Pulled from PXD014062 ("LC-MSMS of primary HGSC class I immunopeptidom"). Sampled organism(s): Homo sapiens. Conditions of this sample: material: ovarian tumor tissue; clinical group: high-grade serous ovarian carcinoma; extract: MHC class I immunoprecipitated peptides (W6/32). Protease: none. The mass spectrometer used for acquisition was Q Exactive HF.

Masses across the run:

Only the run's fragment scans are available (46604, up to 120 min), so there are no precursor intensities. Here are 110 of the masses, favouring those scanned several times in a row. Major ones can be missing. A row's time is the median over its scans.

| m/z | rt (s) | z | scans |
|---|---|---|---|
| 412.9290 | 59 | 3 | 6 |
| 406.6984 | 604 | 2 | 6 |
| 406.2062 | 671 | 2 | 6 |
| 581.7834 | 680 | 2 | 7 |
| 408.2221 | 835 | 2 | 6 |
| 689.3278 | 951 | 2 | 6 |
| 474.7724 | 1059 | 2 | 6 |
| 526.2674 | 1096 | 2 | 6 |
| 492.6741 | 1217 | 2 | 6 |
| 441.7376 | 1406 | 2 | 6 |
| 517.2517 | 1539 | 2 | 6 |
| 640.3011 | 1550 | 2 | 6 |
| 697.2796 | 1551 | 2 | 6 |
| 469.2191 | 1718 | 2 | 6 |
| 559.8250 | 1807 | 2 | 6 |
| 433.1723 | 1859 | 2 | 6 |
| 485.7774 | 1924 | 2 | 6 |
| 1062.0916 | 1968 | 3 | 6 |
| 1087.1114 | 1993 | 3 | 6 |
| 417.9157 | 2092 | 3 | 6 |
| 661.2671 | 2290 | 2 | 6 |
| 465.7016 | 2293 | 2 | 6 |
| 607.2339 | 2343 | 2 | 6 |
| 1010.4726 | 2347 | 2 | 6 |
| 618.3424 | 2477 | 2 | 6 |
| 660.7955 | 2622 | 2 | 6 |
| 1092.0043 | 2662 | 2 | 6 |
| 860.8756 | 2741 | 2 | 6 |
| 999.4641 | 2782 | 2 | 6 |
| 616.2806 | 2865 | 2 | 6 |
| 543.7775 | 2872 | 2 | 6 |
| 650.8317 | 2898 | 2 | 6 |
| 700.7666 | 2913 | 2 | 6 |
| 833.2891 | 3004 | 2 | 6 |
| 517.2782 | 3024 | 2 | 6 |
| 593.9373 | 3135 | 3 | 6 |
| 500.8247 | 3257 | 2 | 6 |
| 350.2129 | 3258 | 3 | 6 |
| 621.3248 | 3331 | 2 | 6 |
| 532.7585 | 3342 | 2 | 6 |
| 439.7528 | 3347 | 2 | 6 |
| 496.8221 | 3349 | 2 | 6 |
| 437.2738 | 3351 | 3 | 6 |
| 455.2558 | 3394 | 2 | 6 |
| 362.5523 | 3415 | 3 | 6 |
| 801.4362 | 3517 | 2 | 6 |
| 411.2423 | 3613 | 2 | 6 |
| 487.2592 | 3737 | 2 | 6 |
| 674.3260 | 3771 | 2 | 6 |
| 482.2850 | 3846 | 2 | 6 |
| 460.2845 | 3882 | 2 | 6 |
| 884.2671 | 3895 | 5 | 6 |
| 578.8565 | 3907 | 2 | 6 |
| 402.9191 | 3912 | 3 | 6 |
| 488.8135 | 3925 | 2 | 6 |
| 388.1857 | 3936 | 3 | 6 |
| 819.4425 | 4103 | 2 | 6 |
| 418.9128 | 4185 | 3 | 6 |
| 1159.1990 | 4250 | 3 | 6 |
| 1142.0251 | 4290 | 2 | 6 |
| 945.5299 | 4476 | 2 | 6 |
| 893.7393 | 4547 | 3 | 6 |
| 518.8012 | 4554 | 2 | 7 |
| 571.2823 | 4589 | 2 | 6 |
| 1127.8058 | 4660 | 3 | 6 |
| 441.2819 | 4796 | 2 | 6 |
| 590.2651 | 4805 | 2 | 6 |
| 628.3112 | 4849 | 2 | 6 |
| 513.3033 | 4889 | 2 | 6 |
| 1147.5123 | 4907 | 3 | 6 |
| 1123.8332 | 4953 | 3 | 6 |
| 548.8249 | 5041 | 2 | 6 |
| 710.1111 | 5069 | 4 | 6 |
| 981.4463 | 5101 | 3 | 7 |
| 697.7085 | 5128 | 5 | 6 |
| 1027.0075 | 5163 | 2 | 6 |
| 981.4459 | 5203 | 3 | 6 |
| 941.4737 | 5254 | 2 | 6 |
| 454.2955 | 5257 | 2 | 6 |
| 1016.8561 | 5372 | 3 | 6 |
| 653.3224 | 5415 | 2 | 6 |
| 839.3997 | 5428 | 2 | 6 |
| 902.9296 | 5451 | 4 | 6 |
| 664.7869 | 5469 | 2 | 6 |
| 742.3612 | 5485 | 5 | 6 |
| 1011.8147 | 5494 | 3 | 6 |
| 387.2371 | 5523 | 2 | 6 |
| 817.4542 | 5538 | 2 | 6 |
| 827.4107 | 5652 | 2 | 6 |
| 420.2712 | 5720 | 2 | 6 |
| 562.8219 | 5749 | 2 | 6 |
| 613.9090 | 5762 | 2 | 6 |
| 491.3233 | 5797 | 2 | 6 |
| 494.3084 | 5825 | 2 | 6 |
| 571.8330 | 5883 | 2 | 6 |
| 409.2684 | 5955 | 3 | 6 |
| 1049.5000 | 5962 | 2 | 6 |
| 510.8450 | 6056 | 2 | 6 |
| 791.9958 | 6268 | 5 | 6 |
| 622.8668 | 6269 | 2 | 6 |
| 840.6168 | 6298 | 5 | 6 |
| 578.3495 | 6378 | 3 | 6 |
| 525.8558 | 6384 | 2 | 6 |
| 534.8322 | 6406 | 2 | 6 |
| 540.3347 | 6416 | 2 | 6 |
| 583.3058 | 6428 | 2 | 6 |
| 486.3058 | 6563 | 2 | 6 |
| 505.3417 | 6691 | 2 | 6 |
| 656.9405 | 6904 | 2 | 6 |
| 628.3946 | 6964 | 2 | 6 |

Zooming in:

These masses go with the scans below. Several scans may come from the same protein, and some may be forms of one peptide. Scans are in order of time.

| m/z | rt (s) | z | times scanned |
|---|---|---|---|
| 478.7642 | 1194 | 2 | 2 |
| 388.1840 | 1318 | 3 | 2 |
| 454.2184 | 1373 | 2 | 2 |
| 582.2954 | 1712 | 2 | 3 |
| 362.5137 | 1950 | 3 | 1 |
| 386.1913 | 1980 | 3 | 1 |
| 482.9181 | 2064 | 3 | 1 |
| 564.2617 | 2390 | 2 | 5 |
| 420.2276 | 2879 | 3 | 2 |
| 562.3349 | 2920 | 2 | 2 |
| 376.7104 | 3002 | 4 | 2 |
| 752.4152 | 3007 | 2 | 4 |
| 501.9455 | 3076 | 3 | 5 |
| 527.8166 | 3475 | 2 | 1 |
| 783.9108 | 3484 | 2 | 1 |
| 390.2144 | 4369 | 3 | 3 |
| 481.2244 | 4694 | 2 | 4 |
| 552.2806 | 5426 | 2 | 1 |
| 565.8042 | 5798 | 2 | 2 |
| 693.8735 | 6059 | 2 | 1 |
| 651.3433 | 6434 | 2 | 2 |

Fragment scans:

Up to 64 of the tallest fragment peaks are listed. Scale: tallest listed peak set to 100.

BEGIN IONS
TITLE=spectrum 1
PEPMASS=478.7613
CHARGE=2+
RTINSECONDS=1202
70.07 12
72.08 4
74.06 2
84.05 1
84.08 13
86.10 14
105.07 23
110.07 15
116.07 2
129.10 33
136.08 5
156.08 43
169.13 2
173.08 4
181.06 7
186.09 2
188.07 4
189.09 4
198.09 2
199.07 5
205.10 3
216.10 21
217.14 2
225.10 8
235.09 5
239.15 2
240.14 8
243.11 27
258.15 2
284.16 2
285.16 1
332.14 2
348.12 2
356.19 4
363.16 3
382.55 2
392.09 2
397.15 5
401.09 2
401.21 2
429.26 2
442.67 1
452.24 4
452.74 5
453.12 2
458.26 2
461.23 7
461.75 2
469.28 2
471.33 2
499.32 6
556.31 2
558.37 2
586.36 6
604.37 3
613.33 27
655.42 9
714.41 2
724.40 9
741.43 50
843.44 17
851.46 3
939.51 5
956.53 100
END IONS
Fragment assignments:
- immonium Q-NH3, 84.05
- immonium K-NH3, 84.08
- immonium L/I, 86.10
- immonium H, 110.07
- y1, 156.08
- b2-H2O, 198.09
- b2-NH3, 199.07
- b2, 216.10
- y2-H2O, 225.10
- internal GSL-H2O, 240.14
- y2, 243.11
- internal GSL, 258.15
- y3, 356.19
- b4, 401.21
- y4, 469.28
- y5, 556.31
- y6, 613.33
- b7, 714.41
- y7-NH3, 724.40
- y7, 741.43
Match: SQKGSLISH
Confidence: 0.99
Source protein: Zinc finger protein 417 (ZNF417, Q8TAU3) (or a close relative)

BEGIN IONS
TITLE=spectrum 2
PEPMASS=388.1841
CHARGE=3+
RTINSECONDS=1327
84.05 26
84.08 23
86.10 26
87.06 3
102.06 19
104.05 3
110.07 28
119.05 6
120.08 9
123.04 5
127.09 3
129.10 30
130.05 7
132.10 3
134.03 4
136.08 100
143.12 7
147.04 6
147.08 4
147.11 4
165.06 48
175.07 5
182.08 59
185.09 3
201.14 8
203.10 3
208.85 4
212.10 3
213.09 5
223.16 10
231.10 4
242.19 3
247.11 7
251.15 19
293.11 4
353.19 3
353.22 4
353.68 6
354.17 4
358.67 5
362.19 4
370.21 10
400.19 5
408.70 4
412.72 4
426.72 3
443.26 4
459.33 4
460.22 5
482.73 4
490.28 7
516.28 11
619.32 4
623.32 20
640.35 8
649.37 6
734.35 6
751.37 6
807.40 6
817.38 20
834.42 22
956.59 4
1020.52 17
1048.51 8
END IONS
Fragment assignments:
- immonium E-H2O, 84.05
- immonium K-NH3, 84.08
- immonium L/I, 86.10
- immonium E, 102.06
- immonium H, 110.07
- immonium Y, 136.08
- y1, 182.08
- internal TE-CO, 203.10
- internal TE-H2O, 213.09
- a2, 223.16
- internal TE, 231.10
- internal LK, 242.19
- b2, 251.15
- y2-H2O, 293.11
- b7^2+, 426.72
- b8-NH3^2+, 482.73
- b4-H2O, 490.28
- b5, 623.32
- b6-NH3, 734.35
- b6, 751.37
- b7-H2O, 834.42
Match: HLKEDQTEY
Confidence: 0.99
Source protein: Heat shock protein HSP 90-beta (HSP90AB1, P08238) (or a close relative)

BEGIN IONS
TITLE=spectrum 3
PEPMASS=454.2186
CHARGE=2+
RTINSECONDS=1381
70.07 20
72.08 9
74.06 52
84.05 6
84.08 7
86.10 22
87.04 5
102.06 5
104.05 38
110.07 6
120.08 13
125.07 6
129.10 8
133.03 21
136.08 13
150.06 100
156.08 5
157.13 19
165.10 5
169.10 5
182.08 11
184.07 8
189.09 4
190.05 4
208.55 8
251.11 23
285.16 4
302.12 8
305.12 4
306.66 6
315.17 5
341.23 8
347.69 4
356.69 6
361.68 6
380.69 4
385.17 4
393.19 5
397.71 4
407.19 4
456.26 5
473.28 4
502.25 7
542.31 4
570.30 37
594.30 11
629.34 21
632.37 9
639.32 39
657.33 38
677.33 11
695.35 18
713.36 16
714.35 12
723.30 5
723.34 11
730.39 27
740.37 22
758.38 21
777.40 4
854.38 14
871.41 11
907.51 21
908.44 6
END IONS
Fragment assignments:
- immonium T, 74.06
- immonium L/I, 86.10
- immonium M, 104.05
- y1, 150.06
- a2, 157.13
- internal ST, 189.09
- y2, 251.11
- b3, 341.23
- b4, 456.26
- a5, 542.31
- b5, 570.30
- a6, 629.34
- b6-H2O, 639.32
- b6, 657.33
- y6, 723.30
- a7, 730.39
- b7-H2O, 740.37
- b7, 758.38
Match: ALRDNSTM
Confidence: 0.99
Source protein: Heat shock protein HSP 90-beta (HSP90AB1, P08238) (or a close relative)

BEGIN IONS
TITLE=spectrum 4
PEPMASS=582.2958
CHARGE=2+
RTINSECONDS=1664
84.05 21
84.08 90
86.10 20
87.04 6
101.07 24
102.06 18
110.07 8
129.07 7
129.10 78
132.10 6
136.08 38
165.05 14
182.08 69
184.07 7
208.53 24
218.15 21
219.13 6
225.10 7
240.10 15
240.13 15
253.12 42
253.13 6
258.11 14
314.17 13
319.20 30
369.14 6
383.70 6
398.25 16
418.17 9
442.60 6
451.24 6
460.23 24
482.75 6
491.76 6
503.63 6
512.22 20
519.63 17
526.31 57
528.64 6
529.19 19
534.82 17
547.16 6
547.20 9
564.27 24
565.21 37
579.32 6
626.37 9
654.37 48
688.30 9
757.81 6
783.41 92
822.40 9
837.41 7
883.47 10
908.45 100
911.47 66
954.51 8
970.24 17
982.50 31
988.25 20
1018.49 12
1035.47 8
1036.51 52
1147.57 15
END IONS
Fragment assignments:
- immonium E-H2O, 84.05
- immonium L/I, 86.10
- immonium Q, 101.07
- immonium E, 102.06
- immonium Y, 136.08
- y1, 182.08
- y2, 253.12
- b6-NH3^2+, 383.70
- b3, 398.25
- b8-H2O^2+, 482.75
- b8^2+, 491.76
- b4, 526.31
- a5, 626.37
- b5, 654.37
- b6, 783.41
- b7, 911.47
- a8, 954.51
- b8, 982.50
Match: RQLQQEQAY
Confidence: 0.99
Source protein: Mitogen-activated protein kinase kinase kinase kinase 4 (MAP4K4, O95819)

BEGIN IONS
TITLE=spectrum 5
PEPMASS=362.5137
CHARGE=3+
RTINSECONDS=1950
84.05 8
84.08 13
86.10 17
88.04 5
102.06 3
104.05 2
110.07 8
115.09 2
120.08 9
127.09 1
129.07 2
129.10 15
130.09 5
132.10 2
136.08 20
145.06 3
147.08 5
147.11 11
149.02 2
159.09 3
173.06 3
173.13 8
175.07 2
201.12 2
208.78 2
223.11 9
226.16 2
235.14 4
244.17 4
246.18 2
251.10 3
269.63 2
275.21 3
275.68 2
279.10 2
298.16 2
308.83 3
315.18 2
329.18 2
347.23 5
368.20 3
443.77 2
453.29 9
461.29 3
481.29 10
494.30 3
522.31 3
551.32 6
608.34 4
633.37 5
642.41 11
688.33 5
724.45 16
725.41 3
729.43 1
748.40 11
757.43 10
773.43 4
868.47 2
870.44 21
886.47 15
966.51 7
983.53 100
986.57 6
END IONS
Fragment assignments:
- immonium K-NH3, 84.08
- immonium D, 88.04
- y1-H2O, 129.10
- y1-NH3, 130.09
- immonium Y, 136.08
- a2, 147.08
- y1, 147.11
- immonium W, 159.09
- b2, 175.07
- y2, 275.21
- y3, 461.29
- y5, 633.37
- y6, 748.40
Match: SSYDTAWKK
Confidence: 0.90
Source protein: Serine/threonine-protein kinase SMG1 (SMG1, Q96Q15)

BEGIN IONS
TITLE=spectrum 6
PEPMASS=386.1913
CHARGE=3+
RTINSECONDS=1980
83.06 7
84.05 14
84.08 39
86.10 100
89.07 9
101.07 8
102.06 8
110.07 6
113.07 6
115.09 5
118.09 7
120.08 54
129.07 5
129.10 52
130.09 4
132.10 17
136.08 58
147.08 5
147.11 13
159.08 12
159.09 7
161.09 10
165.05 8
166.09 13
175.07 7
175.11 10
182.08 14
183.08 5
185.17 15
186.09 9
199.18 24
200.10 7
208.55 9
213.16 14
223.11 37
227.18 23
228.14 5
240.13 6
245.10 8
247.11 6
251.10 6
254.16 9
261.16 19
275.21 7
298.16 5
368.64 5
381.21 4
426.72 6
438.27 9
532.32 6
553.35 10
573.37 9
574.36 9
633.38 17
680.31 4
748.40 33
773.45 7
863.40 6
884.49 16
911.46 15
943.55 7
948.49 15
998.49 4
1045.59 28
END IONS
Against scan 5, the neutral mass is about 71.03 Da heavier. The peaks in common include scan 5's y1, y2, y5 and y6. Moved by the same mass: scan 5's y3 to 532.32 (y4 here).
Fragment assignments:
- immonium K-NH3, 84.08
- y1-H2O, 129.10
- y1-NH3, 130.09
- immonium Y, 136.08
- y1, 147.11
- b2, 159.08
- immonium W, 159.09
- y2, 275.21
- y4, 532.32
- y5, 633.38
- y6, 748.40
- y7, 911.46
- y8, 998.49
Match: ASSYDTAWKK
Confidence: 0.99
Source protein: Serine/threonine-protein kinase SMG1 (SMG1, Q96Q15)

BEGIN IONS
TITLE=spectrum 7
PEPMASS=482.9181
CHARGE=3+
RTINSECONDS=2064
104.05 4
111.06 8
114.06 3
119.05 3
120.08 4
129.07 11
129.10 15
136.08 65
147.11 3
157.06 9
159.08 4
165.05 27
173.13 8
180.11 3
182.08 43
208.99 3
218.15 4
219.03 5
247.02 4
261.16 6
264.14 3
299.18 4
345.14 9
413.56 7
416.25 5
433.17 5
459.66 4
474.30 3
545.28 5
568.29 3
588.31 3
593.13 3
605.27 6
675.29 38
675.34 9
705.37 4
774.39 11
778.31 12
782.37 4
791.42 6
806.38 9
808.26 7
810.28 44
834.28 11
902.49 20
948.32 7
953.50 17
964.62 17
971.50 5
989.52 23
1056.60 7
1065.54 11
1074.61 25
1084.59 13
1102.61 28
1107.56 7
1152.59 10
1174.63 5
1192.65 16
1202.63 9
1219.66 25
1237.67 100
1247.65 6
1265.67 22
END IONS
Fragment assignments:
- immonium M, 104.05
- immonium Y, 136.08
- y1, 182.08
- b4-H2O^2+, 264.14
- y2, 345.14
- b3, 416.25
- b4, 545.28
- b6, 774.39
- b7, 902.49
- b8-H2O, 971.50
- b8, 989.52
- a9, 1074.61
- b9-H2O, 1084.59
- b9, 1102.61
- a10, 1237.67
- b10-H2O, 1247.65
- b10, 1265.67
Match: RMKETQKSIYY
Confidence: 0.99
Source protein: Heat shock protein HSP 90-beta (HSP90AB1, P08238)

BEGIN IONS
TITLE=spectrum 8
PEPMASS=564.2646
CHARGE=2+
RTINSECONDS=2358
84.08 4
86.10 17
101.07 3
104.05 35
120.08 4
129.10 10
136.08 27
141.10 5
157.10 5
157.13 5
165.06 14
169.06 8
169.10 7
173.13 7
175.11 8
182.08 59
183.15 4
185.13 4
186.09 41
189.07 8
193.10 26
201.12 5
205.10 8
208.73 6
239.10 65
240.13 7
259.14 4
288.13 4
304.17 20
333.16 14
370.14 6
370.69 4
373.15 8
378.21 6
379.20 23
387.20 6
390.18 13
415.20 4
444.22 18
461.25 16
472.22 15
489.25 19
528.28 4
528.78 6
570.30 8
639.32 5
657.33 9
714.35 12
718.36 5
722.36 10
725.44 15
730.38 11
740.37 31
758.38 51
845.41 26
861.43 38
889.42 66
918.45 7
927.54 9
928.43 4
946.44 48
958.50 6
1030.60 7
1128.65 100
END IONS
Relative to scan 3, this peptide measures about 220.09 Da heavier. Shared peaks include that scan's b5, b6 and b7. Moved by the same mass: scan 3's y1 to 370.14 (y3 here).
Fragment assignments:
- immonium L/I, 86.10
- immonium M, 104.05
- immonium Y, 136.08
- a2, 157.13
- y1, 182.08
- b2, 185.13
- internal MG, 189.07
- y2, 239.10
- y3, 370.14
- b7-H2O^2+, 370.69
- b5, 570.30
- b6-H2O, 639.32
- b6, 657.33
- a7, 730.38
- b7-H2O, 740.37
- b7, 758.38
- a8, 861.43
- b8, 889.42
- a9, 918.45
- b9-H2O, 928.43
- b9, 946.44
Match: ALRDNSTMGY
Confidence: 0.90
Source protein: Heat shock protein HSP 90-beta (HSP90AB1, P08238) (or a close relative)

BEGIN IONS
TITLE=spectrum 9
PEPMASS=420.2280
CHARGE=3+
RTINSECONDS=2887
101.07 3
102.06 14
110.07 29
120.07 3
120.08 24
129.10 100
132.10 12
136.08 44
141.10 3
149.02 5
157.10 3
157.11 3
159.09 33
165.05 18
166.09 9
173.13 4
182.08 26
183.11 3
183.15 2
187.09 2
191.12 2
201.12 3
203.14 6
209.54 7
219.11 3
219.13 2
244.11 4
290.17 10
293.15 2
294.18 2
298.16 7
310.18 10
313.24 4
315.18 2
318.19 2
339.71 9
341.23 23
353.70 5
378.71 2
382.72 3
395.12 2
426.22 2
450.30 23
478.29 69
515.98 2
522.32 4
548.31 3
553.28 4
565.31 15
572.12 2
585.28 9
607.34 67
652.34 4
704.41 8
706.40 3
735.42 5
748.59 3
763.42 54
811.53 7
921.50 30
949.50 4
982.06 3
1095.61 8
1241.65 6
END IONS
Fragment assignments:
- immonium E, 102.06
- immonium H, 110.07
- internal VG-CO, 129.10
- immonium Y, 136.08
- internal VG, 157.10
- immonium W, 159.09
- y1, 182.08
- internal GW, 244.11
- y2-NH3, 293.15
- y2, 310.18
- a3, 313.24
- internal WK, 315.18
- b3, 341.23
- b6^2+, 353.70
- a4, 450.30
- b4, 478.29
- y4, 553.28
- b5, 607.34
- y5, 652.34
- b6, 706.40
- b7, 763.42
- a8, 921.50
- b8, 949.50
Match: RLAHEVGWKY
Confidence: 0.99
Source protein: Large ribosomal subunit protein uL13 (RPL13A, P40429)

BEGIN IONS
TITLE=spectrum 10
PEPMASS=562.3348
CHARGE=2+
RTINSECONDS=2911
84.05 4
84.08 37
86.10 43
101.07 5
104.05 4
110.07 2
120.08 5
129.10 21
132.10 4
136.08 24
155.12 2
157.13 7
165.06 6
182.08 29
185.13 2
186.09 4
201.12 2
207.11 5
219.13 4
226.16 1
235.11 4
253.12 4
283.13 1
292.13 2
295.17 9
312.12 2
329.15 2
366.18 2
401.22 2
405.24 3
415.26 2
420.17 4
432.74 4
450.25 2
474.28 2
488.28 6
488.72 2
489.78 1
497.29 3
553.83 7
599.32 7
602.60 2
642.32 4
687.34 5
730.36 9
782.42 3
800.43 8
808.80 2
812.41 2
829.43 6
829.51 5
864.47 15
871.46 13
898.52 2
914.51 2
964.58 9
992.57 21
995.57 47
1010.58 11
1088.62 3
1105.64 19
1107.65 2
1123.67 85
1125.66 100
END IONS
Fragment assignments:
- immonium K-NH3, 84.08
- immonium L/I, 86.10
- immonium F, 120.08
- y1, 132.10
- immonium Y, 136.08
- b2, 226.16
- y2, 295.17
- b7^2+, 415.26
- b8-NH3^2+, 488.28
- precursor-NH3^2+, 553.83
- b7, 829.51
- y7, 898.52
- a8, 964.58
- b8, 992.57
- y8, 995.57
- precursor, 1123.67
Match: KPTRKFAYL
Confidence: 0.95
Source protein: Large ribosomal subunit protein uL13 (RPL13A, P40429)

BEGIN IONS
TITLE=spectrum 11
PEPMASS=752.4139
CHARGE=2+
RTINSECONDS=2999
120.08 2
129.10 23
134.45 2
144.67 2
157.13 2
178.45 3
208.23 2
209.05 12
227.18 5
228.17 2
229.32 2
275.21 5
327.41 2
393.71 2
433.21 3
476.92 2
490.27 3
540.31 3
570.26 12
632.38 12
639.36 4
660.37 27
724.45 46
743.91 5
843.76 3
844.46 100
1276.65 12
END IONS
Fragment assignments:
- immonium F, 120.08
- y1-H2O, 129.10
- b2, 228.17
- y2, 275.21
- internal FDGI, 433.21
- b4, 490.27
- internal PPPYD, 570.26
- a6, 632.38
- b6, 660.37
- y7, 844.46
- y11, 1276.65
Match: KVFDGIPPPYDKK
Confidence: 0.90
Source protein: Large ribosomal subunit protein uL13 (RPL13A, P40429) (or a close relative)

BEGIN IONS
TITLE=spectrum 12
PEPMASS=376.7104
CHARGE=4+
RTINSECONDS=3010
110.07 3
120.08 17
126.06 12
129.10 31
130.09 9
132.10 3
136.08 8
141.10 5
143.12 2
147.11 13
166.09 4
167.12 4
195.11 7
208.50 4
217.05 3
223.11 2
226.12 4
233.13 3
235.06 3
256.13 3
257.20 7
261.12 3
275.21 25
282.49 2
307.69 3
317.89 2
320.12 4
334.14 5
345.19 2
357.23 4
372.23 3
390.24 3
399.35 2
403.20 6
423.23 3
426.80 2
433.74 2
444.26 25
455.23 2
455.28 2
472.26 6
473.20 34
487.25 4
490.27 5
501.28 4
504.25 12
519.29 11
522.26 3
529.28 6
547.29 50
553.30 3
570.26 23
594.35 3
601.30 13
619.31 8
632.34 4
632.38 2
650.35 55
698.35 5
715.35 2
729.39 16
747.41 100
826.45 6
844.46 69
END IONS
The same neutral mass as scan 11, in a different charge state and at about the same time. The peaks in common include that scan's b4, y2 and y7.
Fragment assignments:
- immonium F, 120.08
- y1-H2O, 129.10
- y1-NH3, 130.09
- immonium Y, 136.08
- y1, 147.11
- internal PP-CO, 167.12
- internal PP, 195.11
- internal PY-CO, 233.13
- y2-H2O, 257.20
- internal PY, 261.12
- y2, 275.21
- internal FDG, 320.12
- b3-H2O, 357.23
- y3-H2O, 372.23
- y3, 390.24
- internal PPPY, 455.23
- b4-H2O, 472.26
- internal PPYD, 473.20
- b4, 490.27
- internal PYDK, 504.25
- a5, 519.29
- b5-H2O, 529.28
- b5, 547.29
- y4, 553.30
- internal PPPYD, 570.26
- internal PPYDK, 601.30
- y5-H2O, 632.34
- y5, 650.35
- internal PPPYDK, 698.35
- y6-H2O, 729.39
- y6, 747.41
- y7-H2O, 826.45
- y7, 844.46
Match: KVFDGIPPPYDKK
Confidence: 0.99
Source protein: Large ribosomal subunit protein uL13 (RPL13A, P40429) (or a close relative)

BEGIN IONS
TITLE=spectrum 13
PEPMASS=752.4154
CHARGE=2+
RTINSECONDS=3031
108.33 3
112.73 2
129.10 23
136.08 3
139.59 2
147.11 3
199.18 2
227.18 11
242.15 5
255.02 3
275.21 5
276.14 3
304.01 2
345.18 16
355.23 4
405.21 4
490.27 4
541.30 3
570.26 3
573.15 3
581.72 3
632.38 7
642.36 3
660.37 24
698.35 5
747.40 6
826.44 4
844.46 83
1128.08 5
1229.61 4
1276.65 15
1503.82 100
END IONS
Same precursor as scan 11. The peaks in common include that scan's b4, b6, y2, y7 and y11.
Fragment assignments:
- y1-H2O, 129.10
- immonium Y, 136.08
- y1, 147.11
- y2, 275.21
- b4, 490.27
- internal PPPYD, 570.26
- a6, 632.38
- b6-H2O, 642.36
- b6, 660.37
- internal PPPYDK, 698.35
- y6, 747.40
- y7-H2O, 826.44
- y7, 844.46
- b11, 1229.61
- y11, 1276.65
- precursor, 1503.82
Match: KVFDGIPPPYDKK
Confidence: 0.99
Source protein: Large ribosomal subunit protein uL13 (RPL13A, P40429) (or a close relative)

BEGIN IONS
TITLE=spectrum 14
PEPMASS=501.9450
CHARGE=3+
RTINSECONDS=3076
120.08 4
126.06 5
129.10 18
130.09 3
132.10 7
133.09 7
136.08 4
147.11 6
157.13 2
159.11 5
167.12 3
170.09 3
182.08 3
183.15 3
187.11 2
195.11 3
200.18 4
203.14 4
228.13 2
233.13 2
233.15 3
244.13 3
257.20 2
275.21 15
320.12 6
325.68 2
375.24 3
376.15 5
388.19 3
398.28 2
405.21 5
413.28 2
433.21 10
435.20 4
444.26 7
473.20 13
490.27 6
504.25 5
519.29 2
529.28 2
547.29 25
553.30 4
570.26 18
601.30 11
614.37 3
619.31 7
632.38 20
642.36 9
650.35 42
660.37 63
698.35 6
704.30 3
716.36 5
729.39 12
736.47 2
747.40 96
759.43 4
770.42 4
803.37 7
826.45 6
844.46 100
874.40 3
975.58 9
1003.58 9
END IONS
Same neutral mass as scan 11, in a different charge state. Shared peaks include scan 11's b4, b6, y2 and y7.
Fragment assignments:
- immonium F, 120.08
- y1-H2O, 129.10
- y1-NH3, 130.09
- immonium Y, 136.08
- y1, 147.11
- internal PP-CO, 167.12
- y3-NH3^2+, 187.11
- internal PP, 195.11
- a2, 200.18
- internal DK, 244.13
- y2-H2O, 257.20
- y2, 275.21
- internal FDG, 320.12
- y5^2+, 325.68
- b3, 375.24
- internal PYD, 376.15
- internal FDGI, 433.21
- internal PPYD, 473.20
- b4, 490.27
- internal PYDK, 504.25
- a5, 519.29
- b5-H2O, 529.28
- b5, 547.29
- y4, 553.30
- internal PPPYD, 570.26
- internal PPYDK, 601.30
- a6, 632.38
- b6-H2O, 642.36
- y5, 650.35
- b6, 660.37
- internal PPPYDK, 698.35
- y6-H2O, 729.39
- y6, 747.40
- y7-H2O, 826.45
- y7, 844.46
Match: KVFDGIPPPYDKK
Confidence: 0.99
Source protein: Large ribosomal subunit protein uL13 (RPL13A, P40429) (or a close relative)

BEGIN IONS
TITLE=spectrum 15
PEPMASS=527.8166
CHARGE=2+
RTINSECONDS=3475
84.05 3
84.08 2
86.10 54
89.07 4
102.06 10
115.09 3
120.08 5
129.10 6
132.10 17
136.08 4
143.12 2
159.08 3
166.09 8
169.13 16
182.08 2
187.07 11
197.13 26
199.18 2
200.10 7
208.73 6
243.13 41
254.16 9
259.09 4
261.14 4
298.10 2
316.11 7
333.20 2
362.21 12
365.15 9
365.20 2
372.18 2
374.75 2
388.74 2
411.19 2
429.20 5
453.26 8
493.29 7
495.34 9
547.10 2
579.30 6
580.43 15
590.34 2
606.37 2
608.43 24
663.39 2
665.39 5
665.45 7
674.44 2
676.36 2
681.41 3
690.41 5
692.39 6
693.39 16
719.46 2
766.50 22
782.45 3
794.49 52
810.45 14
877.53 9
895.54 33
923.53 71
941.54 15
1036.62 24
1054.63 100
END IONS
Fragment assignments:
- immonium E-H2O, 84.05
- immonium K-NH3, 84.08
- immonium L/I, 86.10
- immonium E, 102.06
- y1, 132.10
- internal GE-CO, 159.08
- internal GE, 187.07
- y2-H2O, 243.13
- b2, 254.16
- internal EE, 259.09
- y2, 261.14
- internal GEE-H2O, 298.10
- internal GEE, 316.11
- y3-H2O, 372.18
- b7-H2O^2+, 388.74
- y4-H2O, 429.20
- b8-H2O^2+, 453.26
- b4, 495.34
- a5, 580.43
- b5, 608.43
- b6, 665.45
- a7, 766.50
- b7, 794.49
- a8, 895.54
- b8, 923.53
- precursor, 1054.63
Match: RPKLIGEEL
Confidence: 0.99
Source protein: Ataxin-3 (ATXN3, P54252)

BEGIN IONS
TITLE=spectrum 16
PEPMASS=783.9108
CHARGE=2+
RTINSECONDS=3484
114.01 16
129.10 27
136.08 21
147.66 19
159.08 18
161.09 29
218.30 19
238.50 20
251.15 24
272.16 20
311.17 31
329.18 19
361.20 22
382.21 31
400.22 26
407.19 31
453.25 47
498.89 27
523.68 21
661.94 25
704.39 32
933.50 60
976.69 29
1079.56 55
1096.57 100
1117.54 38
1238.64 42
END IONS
Fragment assignments:
- immonium Y, 136.08
- b2, 159.08
- y2, 161.09
- b3, 272.16
- b4-H2O, 311.17
- b4, 329.18
- b5-H2O, 382.21
- b5, 400.22
- b6-H2O, 453.25
- y8, 704.39
- y11, 933.50
- y12, 1096.57
- y14, 1238.64
Match: SALGAAYGTAKSGTGIAA
Confidence: 0.90
Source protein: V-type proton ATPase 16 kDa proteolipid subunit c (ATP6V0C, P27449)

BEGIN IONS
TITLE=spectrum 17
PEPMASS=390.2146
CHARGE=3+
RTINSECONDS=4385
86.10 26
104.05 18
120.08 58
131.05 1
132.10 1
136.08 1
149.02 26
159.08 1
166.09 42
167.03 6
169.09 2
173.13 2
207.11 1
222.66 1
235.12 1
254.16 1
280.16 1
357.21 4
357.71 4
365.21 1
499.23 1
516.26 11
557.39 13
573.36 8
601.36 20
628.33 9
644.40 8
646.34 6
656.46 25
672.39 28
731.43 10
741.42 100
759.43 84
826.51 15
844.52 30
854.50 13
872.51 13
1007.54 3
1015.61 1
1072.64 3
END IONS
Fragment assignments:
- immonium L/I, 86.10
- immonium M, 104.05
- immonium F, 120.08
- internal AS, 159.08
- y1, 166.09
- internal PH, 235.12
- internal PR, 254.16
- a5, 573.36
- b5, 601.36
- a6, 644.40
- internal PRPHAS, 646.34
- b6, 672.39
- a7, 731.43
- b7-H2O, 741.42
- b7, 759.43
- a8, 844.52
- b8-H2O, 854.50
- b8, 872.51
Match: LPRPHASIMF
Confidence: 0.99
Source protein: ATP-dependent RNA helicase A (DHX9, Q08211)

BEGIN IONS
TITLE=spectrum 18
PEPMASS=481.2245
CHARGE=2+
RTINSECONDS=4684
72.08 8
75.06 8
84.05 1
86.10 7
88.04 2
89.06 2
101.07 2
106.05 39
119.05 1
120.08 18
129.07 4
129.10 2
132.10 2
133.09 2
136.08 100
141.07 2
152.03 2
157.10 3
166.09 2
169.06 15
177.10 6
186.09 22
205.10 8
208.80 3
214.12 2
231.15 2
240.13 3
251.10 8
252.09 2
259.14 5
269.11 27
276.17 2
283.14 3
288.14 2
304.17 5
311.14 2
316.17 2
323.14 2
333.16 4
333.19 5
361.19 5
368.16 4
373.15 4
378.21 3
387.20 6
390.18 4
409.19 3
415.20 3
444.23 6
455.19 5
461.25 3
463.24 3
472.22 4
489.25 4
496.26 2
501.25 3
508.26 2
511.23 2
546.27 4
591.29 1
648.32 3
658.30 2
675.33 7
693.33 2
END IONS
Fragment assignments:
- immonium V, 72.08
- immonium Q-NH3, 84.05
- y1-H2O, 88.04
- immonium Q, 101.07
- y1, 106.05
- immonium F, 120.08
- internal GV-CO, 129.10
- immonium Y, 136.08
- internal GV, 157.10
- b2-NH3, 169.06
- internal FG-CO, 177.10
- b2, 186.09
- internal FG, 205.10
- internal GVG, 214.12
- y2-H2O, 251.10
- y2, 269.11
- internal FY-CO, 283.14
- internal FGV, 304.17
- internal FY, 311.14
- b3, 333.16
- internal FGVG, 361.19
- internal GFY, 368.16
- b4-NH3, 373.15
- b4, 390.18
- y4-H2O, 455.19
- a5, 461.25
- precursor-H2O^2+, 472.22
- b5, 489.25
- b6, 546.27
- b7-H2O, 675.33
- b7, 693.33
Match: GQFGVGFYS
Confidence: 0.99
Source protein: Heat shock protein HSP 90-beta (HSP90AB1, P08238) (or a close relative)

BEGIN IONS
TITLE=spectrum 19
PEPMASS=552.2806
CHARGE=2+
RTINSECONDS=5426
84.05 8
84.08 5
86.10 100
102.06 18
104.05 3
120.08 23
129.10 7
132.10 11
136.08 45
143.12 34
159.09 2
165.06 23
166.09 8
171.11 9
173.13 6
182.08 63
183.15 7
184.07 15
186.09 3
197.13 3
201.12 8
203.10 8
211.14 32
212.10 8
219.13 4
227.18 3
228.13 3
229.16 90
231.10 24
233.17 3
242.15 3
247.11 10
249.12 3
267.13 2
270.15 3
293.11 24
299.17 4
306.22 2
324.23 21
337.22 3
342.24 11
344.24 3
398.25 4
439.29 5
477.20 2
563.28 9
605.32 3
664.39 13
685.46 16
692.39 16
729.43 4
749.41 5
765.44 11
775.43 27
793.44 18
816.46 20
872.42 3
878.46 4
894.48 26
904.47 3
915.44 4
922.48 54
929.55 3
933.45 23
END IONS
Fragment assignments:
- immonium E-H2O, 84.05
- immonium L/I, 86.10
- immonium E, 102.06
- immonium F, 120.08
- immonium Y, 136.08
- a2, 143.12
- b2, 171.11
- y1, 182.08
- internal TE-CO, 203.10
- internal TE, 231.10
- b3, 242.15
- internal FT, 249.12
- y2-H2O, 293.11
- b4, 398.25
- a6, 664.39
- b6, 692.39
- a7, 765.44
- b7-H2O, 775.43
- b7, 793.44
- a8, 894.48
- b8-H2O, 904.47
- y7-H2O, 915.44
- b8, 922.48
- y7, 933.45
Match: GIARFFTEY
Confidence: 0.99
Source protein: Centriolar satellite-associated tubulin polyglutamylase complex regulator 1 (CSTPP1, Q9H6J7)

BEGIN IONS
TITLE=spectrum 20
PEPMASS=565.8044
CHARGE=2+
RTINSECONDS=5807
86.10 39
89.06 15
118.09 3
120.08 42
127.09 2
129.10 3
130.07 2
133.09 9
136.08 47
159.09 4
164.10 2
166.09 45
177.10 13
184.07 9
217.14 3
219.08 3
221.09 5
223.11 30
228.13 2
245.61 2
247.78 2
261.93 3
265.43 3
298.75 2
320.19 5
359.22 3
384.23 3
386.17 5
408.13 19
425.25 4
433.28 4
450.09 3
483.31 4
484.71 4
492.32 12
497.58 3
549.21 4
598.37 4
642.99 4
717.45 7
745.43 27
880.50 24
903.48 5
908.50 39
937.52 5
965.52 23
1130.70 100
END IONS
Fragment assignments:
- immonium L/I, 86.10
- immonium F, 120.08
- immonium Y, 136.08
- y1, 166.09
- internal YG, 221.09
- y2, 223.11
- b2, 228.13
- b3, 384.23
- y3, 386.17
- b5, 598.37
- a6, 717.45
- b6, 745.43
- a7, 880.50
- y7, 903.48
- b7, 908.50
- a8, 937.52
- b8, 965.52
Match: VQRLTFYGF
Confidence: 0.99
Source protein: Centriolar satellite-associated tubulin polyglutamylase complex regulator 1 (CSTPP1, Q9H6J7)

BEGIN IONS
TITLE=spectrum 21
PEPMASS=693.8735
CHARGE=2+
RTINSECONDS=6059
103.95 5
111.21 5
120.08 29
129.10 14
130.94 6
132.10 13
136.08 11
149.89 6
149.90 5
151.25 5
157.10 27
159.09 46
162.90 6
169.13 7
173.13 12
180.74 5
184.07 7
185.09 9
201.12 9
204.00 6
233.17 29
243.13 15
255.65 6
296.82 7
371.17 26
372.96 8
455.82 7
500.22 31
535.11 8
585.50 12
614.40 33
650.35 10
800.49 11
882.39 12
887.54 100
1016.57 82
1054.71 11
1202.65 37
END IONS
Fragment assignments:
- y1, 132.10
- a2, 157.10
- immonium W, 159.09
- b2, 185.09
- b3, 371.17
- b4, 500.22
- y5, 614.40
- y11^2+, 650.35
- y7, 800.49
- y8, 887.54
- y9, 1016.57
- y10, 1202.65
Match: SPWESSVVNRLL
Confidence: 0.99
Source protein: Ensconsin (MAP7, Q14244)

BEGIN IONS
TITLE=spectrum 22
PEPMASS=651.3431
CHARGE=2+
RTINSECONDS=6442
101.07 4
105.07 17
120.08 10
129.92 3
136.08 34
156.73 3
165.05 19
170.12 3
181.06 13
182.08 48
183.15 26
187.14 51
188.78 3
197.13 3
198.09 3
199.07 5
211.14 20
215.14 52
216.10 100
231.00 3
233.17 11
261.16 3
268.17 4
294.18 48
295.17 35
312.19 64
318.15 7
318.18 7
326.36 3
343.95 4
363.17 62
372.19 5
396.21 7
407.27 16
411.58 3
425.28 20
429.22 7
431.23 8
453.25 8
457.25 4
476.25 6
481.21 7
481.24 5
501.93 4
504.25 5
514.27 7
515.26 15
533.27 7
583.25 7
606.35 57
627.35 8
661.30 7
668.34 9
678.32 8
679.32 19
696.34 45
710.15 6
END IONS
Fragment assignments:
- immonium Q, 101.07
- immonium F, 120.08
- immonium Y, 136.08
- y1, 182.08
- internal PI-CO, 183.15
- internal IT-CO, 187.14
- internal IT-H2O, 197.13
- b2-H2O, 198.09
- b2-NH3, 199.07
- internal PI, 211.14
- internal IT, 215.14
- b2, 216.10
- internal FI-CO, 233.17
- internal FI, 261.16
- internal PIT-H2O, 294.18
- y2, 295.17
- internal PIT, 312.19
- internal GYP, 318.15
- internal FIG, 318.18
- b3, 363.17
- y3, 396.21
- internal PITL, 425.28
- internal IGYP, 431.23
- b4, 476.25
- internal FIGY, 481.24
- b5-H2O, 515.26
- b5, 533.27
- y5, 606.35
- a6, 668.34
- b6-H2O, 678.32
- b6, 696.34
Match: SQFIGYPITLY
Confidence: 0.75
Could also be: SQFLGYPITLY (0.20)
Source protein: Heat shock protein HSP 90-beta (HSP90AB1, P08238) (or a close relative)

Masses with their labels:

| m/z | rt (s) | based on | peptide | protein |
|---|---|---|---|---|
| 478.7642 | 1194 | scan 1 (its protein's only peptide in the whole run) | SQKGSLISH | ZNF417 (or a close relative) (rests on one peptide) |
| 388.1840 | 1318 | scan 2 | HLKEDQTEY | HSP90AB1 (or a close relative) |
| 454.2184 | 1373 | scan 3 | ALRDNSTM | HSP90AB1 (or a close relative) |
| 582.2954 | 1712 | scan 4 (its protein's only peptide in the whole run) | RQLQQEQAY | MAP4K4 (rests on one peptide) |
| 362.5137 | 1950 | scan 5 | SSYDTAWKK | SMG1 |
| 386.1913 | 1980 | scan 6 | ASSYDTAWKK | SMG1 |
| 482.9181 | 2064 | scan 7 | RMKETQKSIYY | HSP90AB1 |
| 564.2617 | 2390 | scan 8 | ALRDNSTMGY | HSP90AB1 (or a close relative) |
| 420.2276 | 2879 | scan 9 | RLAHEVGWKY | RPL13A |
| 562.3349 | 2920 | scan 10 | KPTRKFAYL | RPL13A |
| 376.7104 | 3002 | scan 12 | KVFDGIPPPYDKK | RPL13A (or a close relative) |
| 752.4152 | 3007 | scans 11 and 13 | KVFDGIPPPYDKK | RPL13A (or a close relative) |
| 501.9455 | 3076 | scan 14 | KVFDGIPPPYDKK | RPL13A (or a close relative) |
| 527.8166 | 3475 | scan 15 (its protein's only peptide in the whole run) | RPKLIGEEL | ATXN3 (rests on one peptide) |
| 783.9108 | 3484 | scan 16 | SALGAAYGTAKSGTGIAA | ATP6V0C |
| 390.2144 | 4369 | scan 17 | LPRPHASIMF | DHX9 |
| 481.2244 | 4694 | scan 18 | GQFGVGFYS | HSP90AB1 (or a close relative) |
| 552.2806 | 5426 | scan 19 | GIARFFTEY | CSTPP1 |
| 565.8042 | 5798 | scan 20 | VQRLTFYGF | CSTPP1 |
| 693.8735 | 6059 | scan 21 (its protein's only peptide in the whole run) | SPWESSVVNRLL | MAP7 (rests on one peptide) |
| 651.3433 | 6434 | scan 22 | SQFIGYPITLY (I or L uncertain) | HSP90AB1 (or a close relative) |

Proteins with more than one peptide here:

- Scans 2, 3, 7, 8, 18 and 22: 6 peptides of Heat shock protein HSP 90-beta (HSP90AB1, P08238). These scans cover residues 127-135, 184-192, 206-216, 475-485 and 610-619 of its 724 residues. 5 of the peptides could also come from a close relative.
- Scans 5 and 6: 2 peptides of Serine/threonine-protein kinase SMG1 (SMG1, Q96Q15). These scans cover residues 3163-3172 of its 3661 residues.
- Scans 9, 10, 11, 12, 13 and 14: 3 peptides of Large ribosomal subunit protein uL13 (RPL13A, P40429). These scans cover residues 103-115, 130-138 and 140-149 of its 203 residues. 1 of the peptides could also come from a close relative.
- Scans 19 and 20: 2 peptides of Centriolar satellite-associated tubulin polyglutamylase complex regulator 1 (CSTPP1, Q9H6J7). These scans cover residues 42-50 and 230-238 of its 331 residues.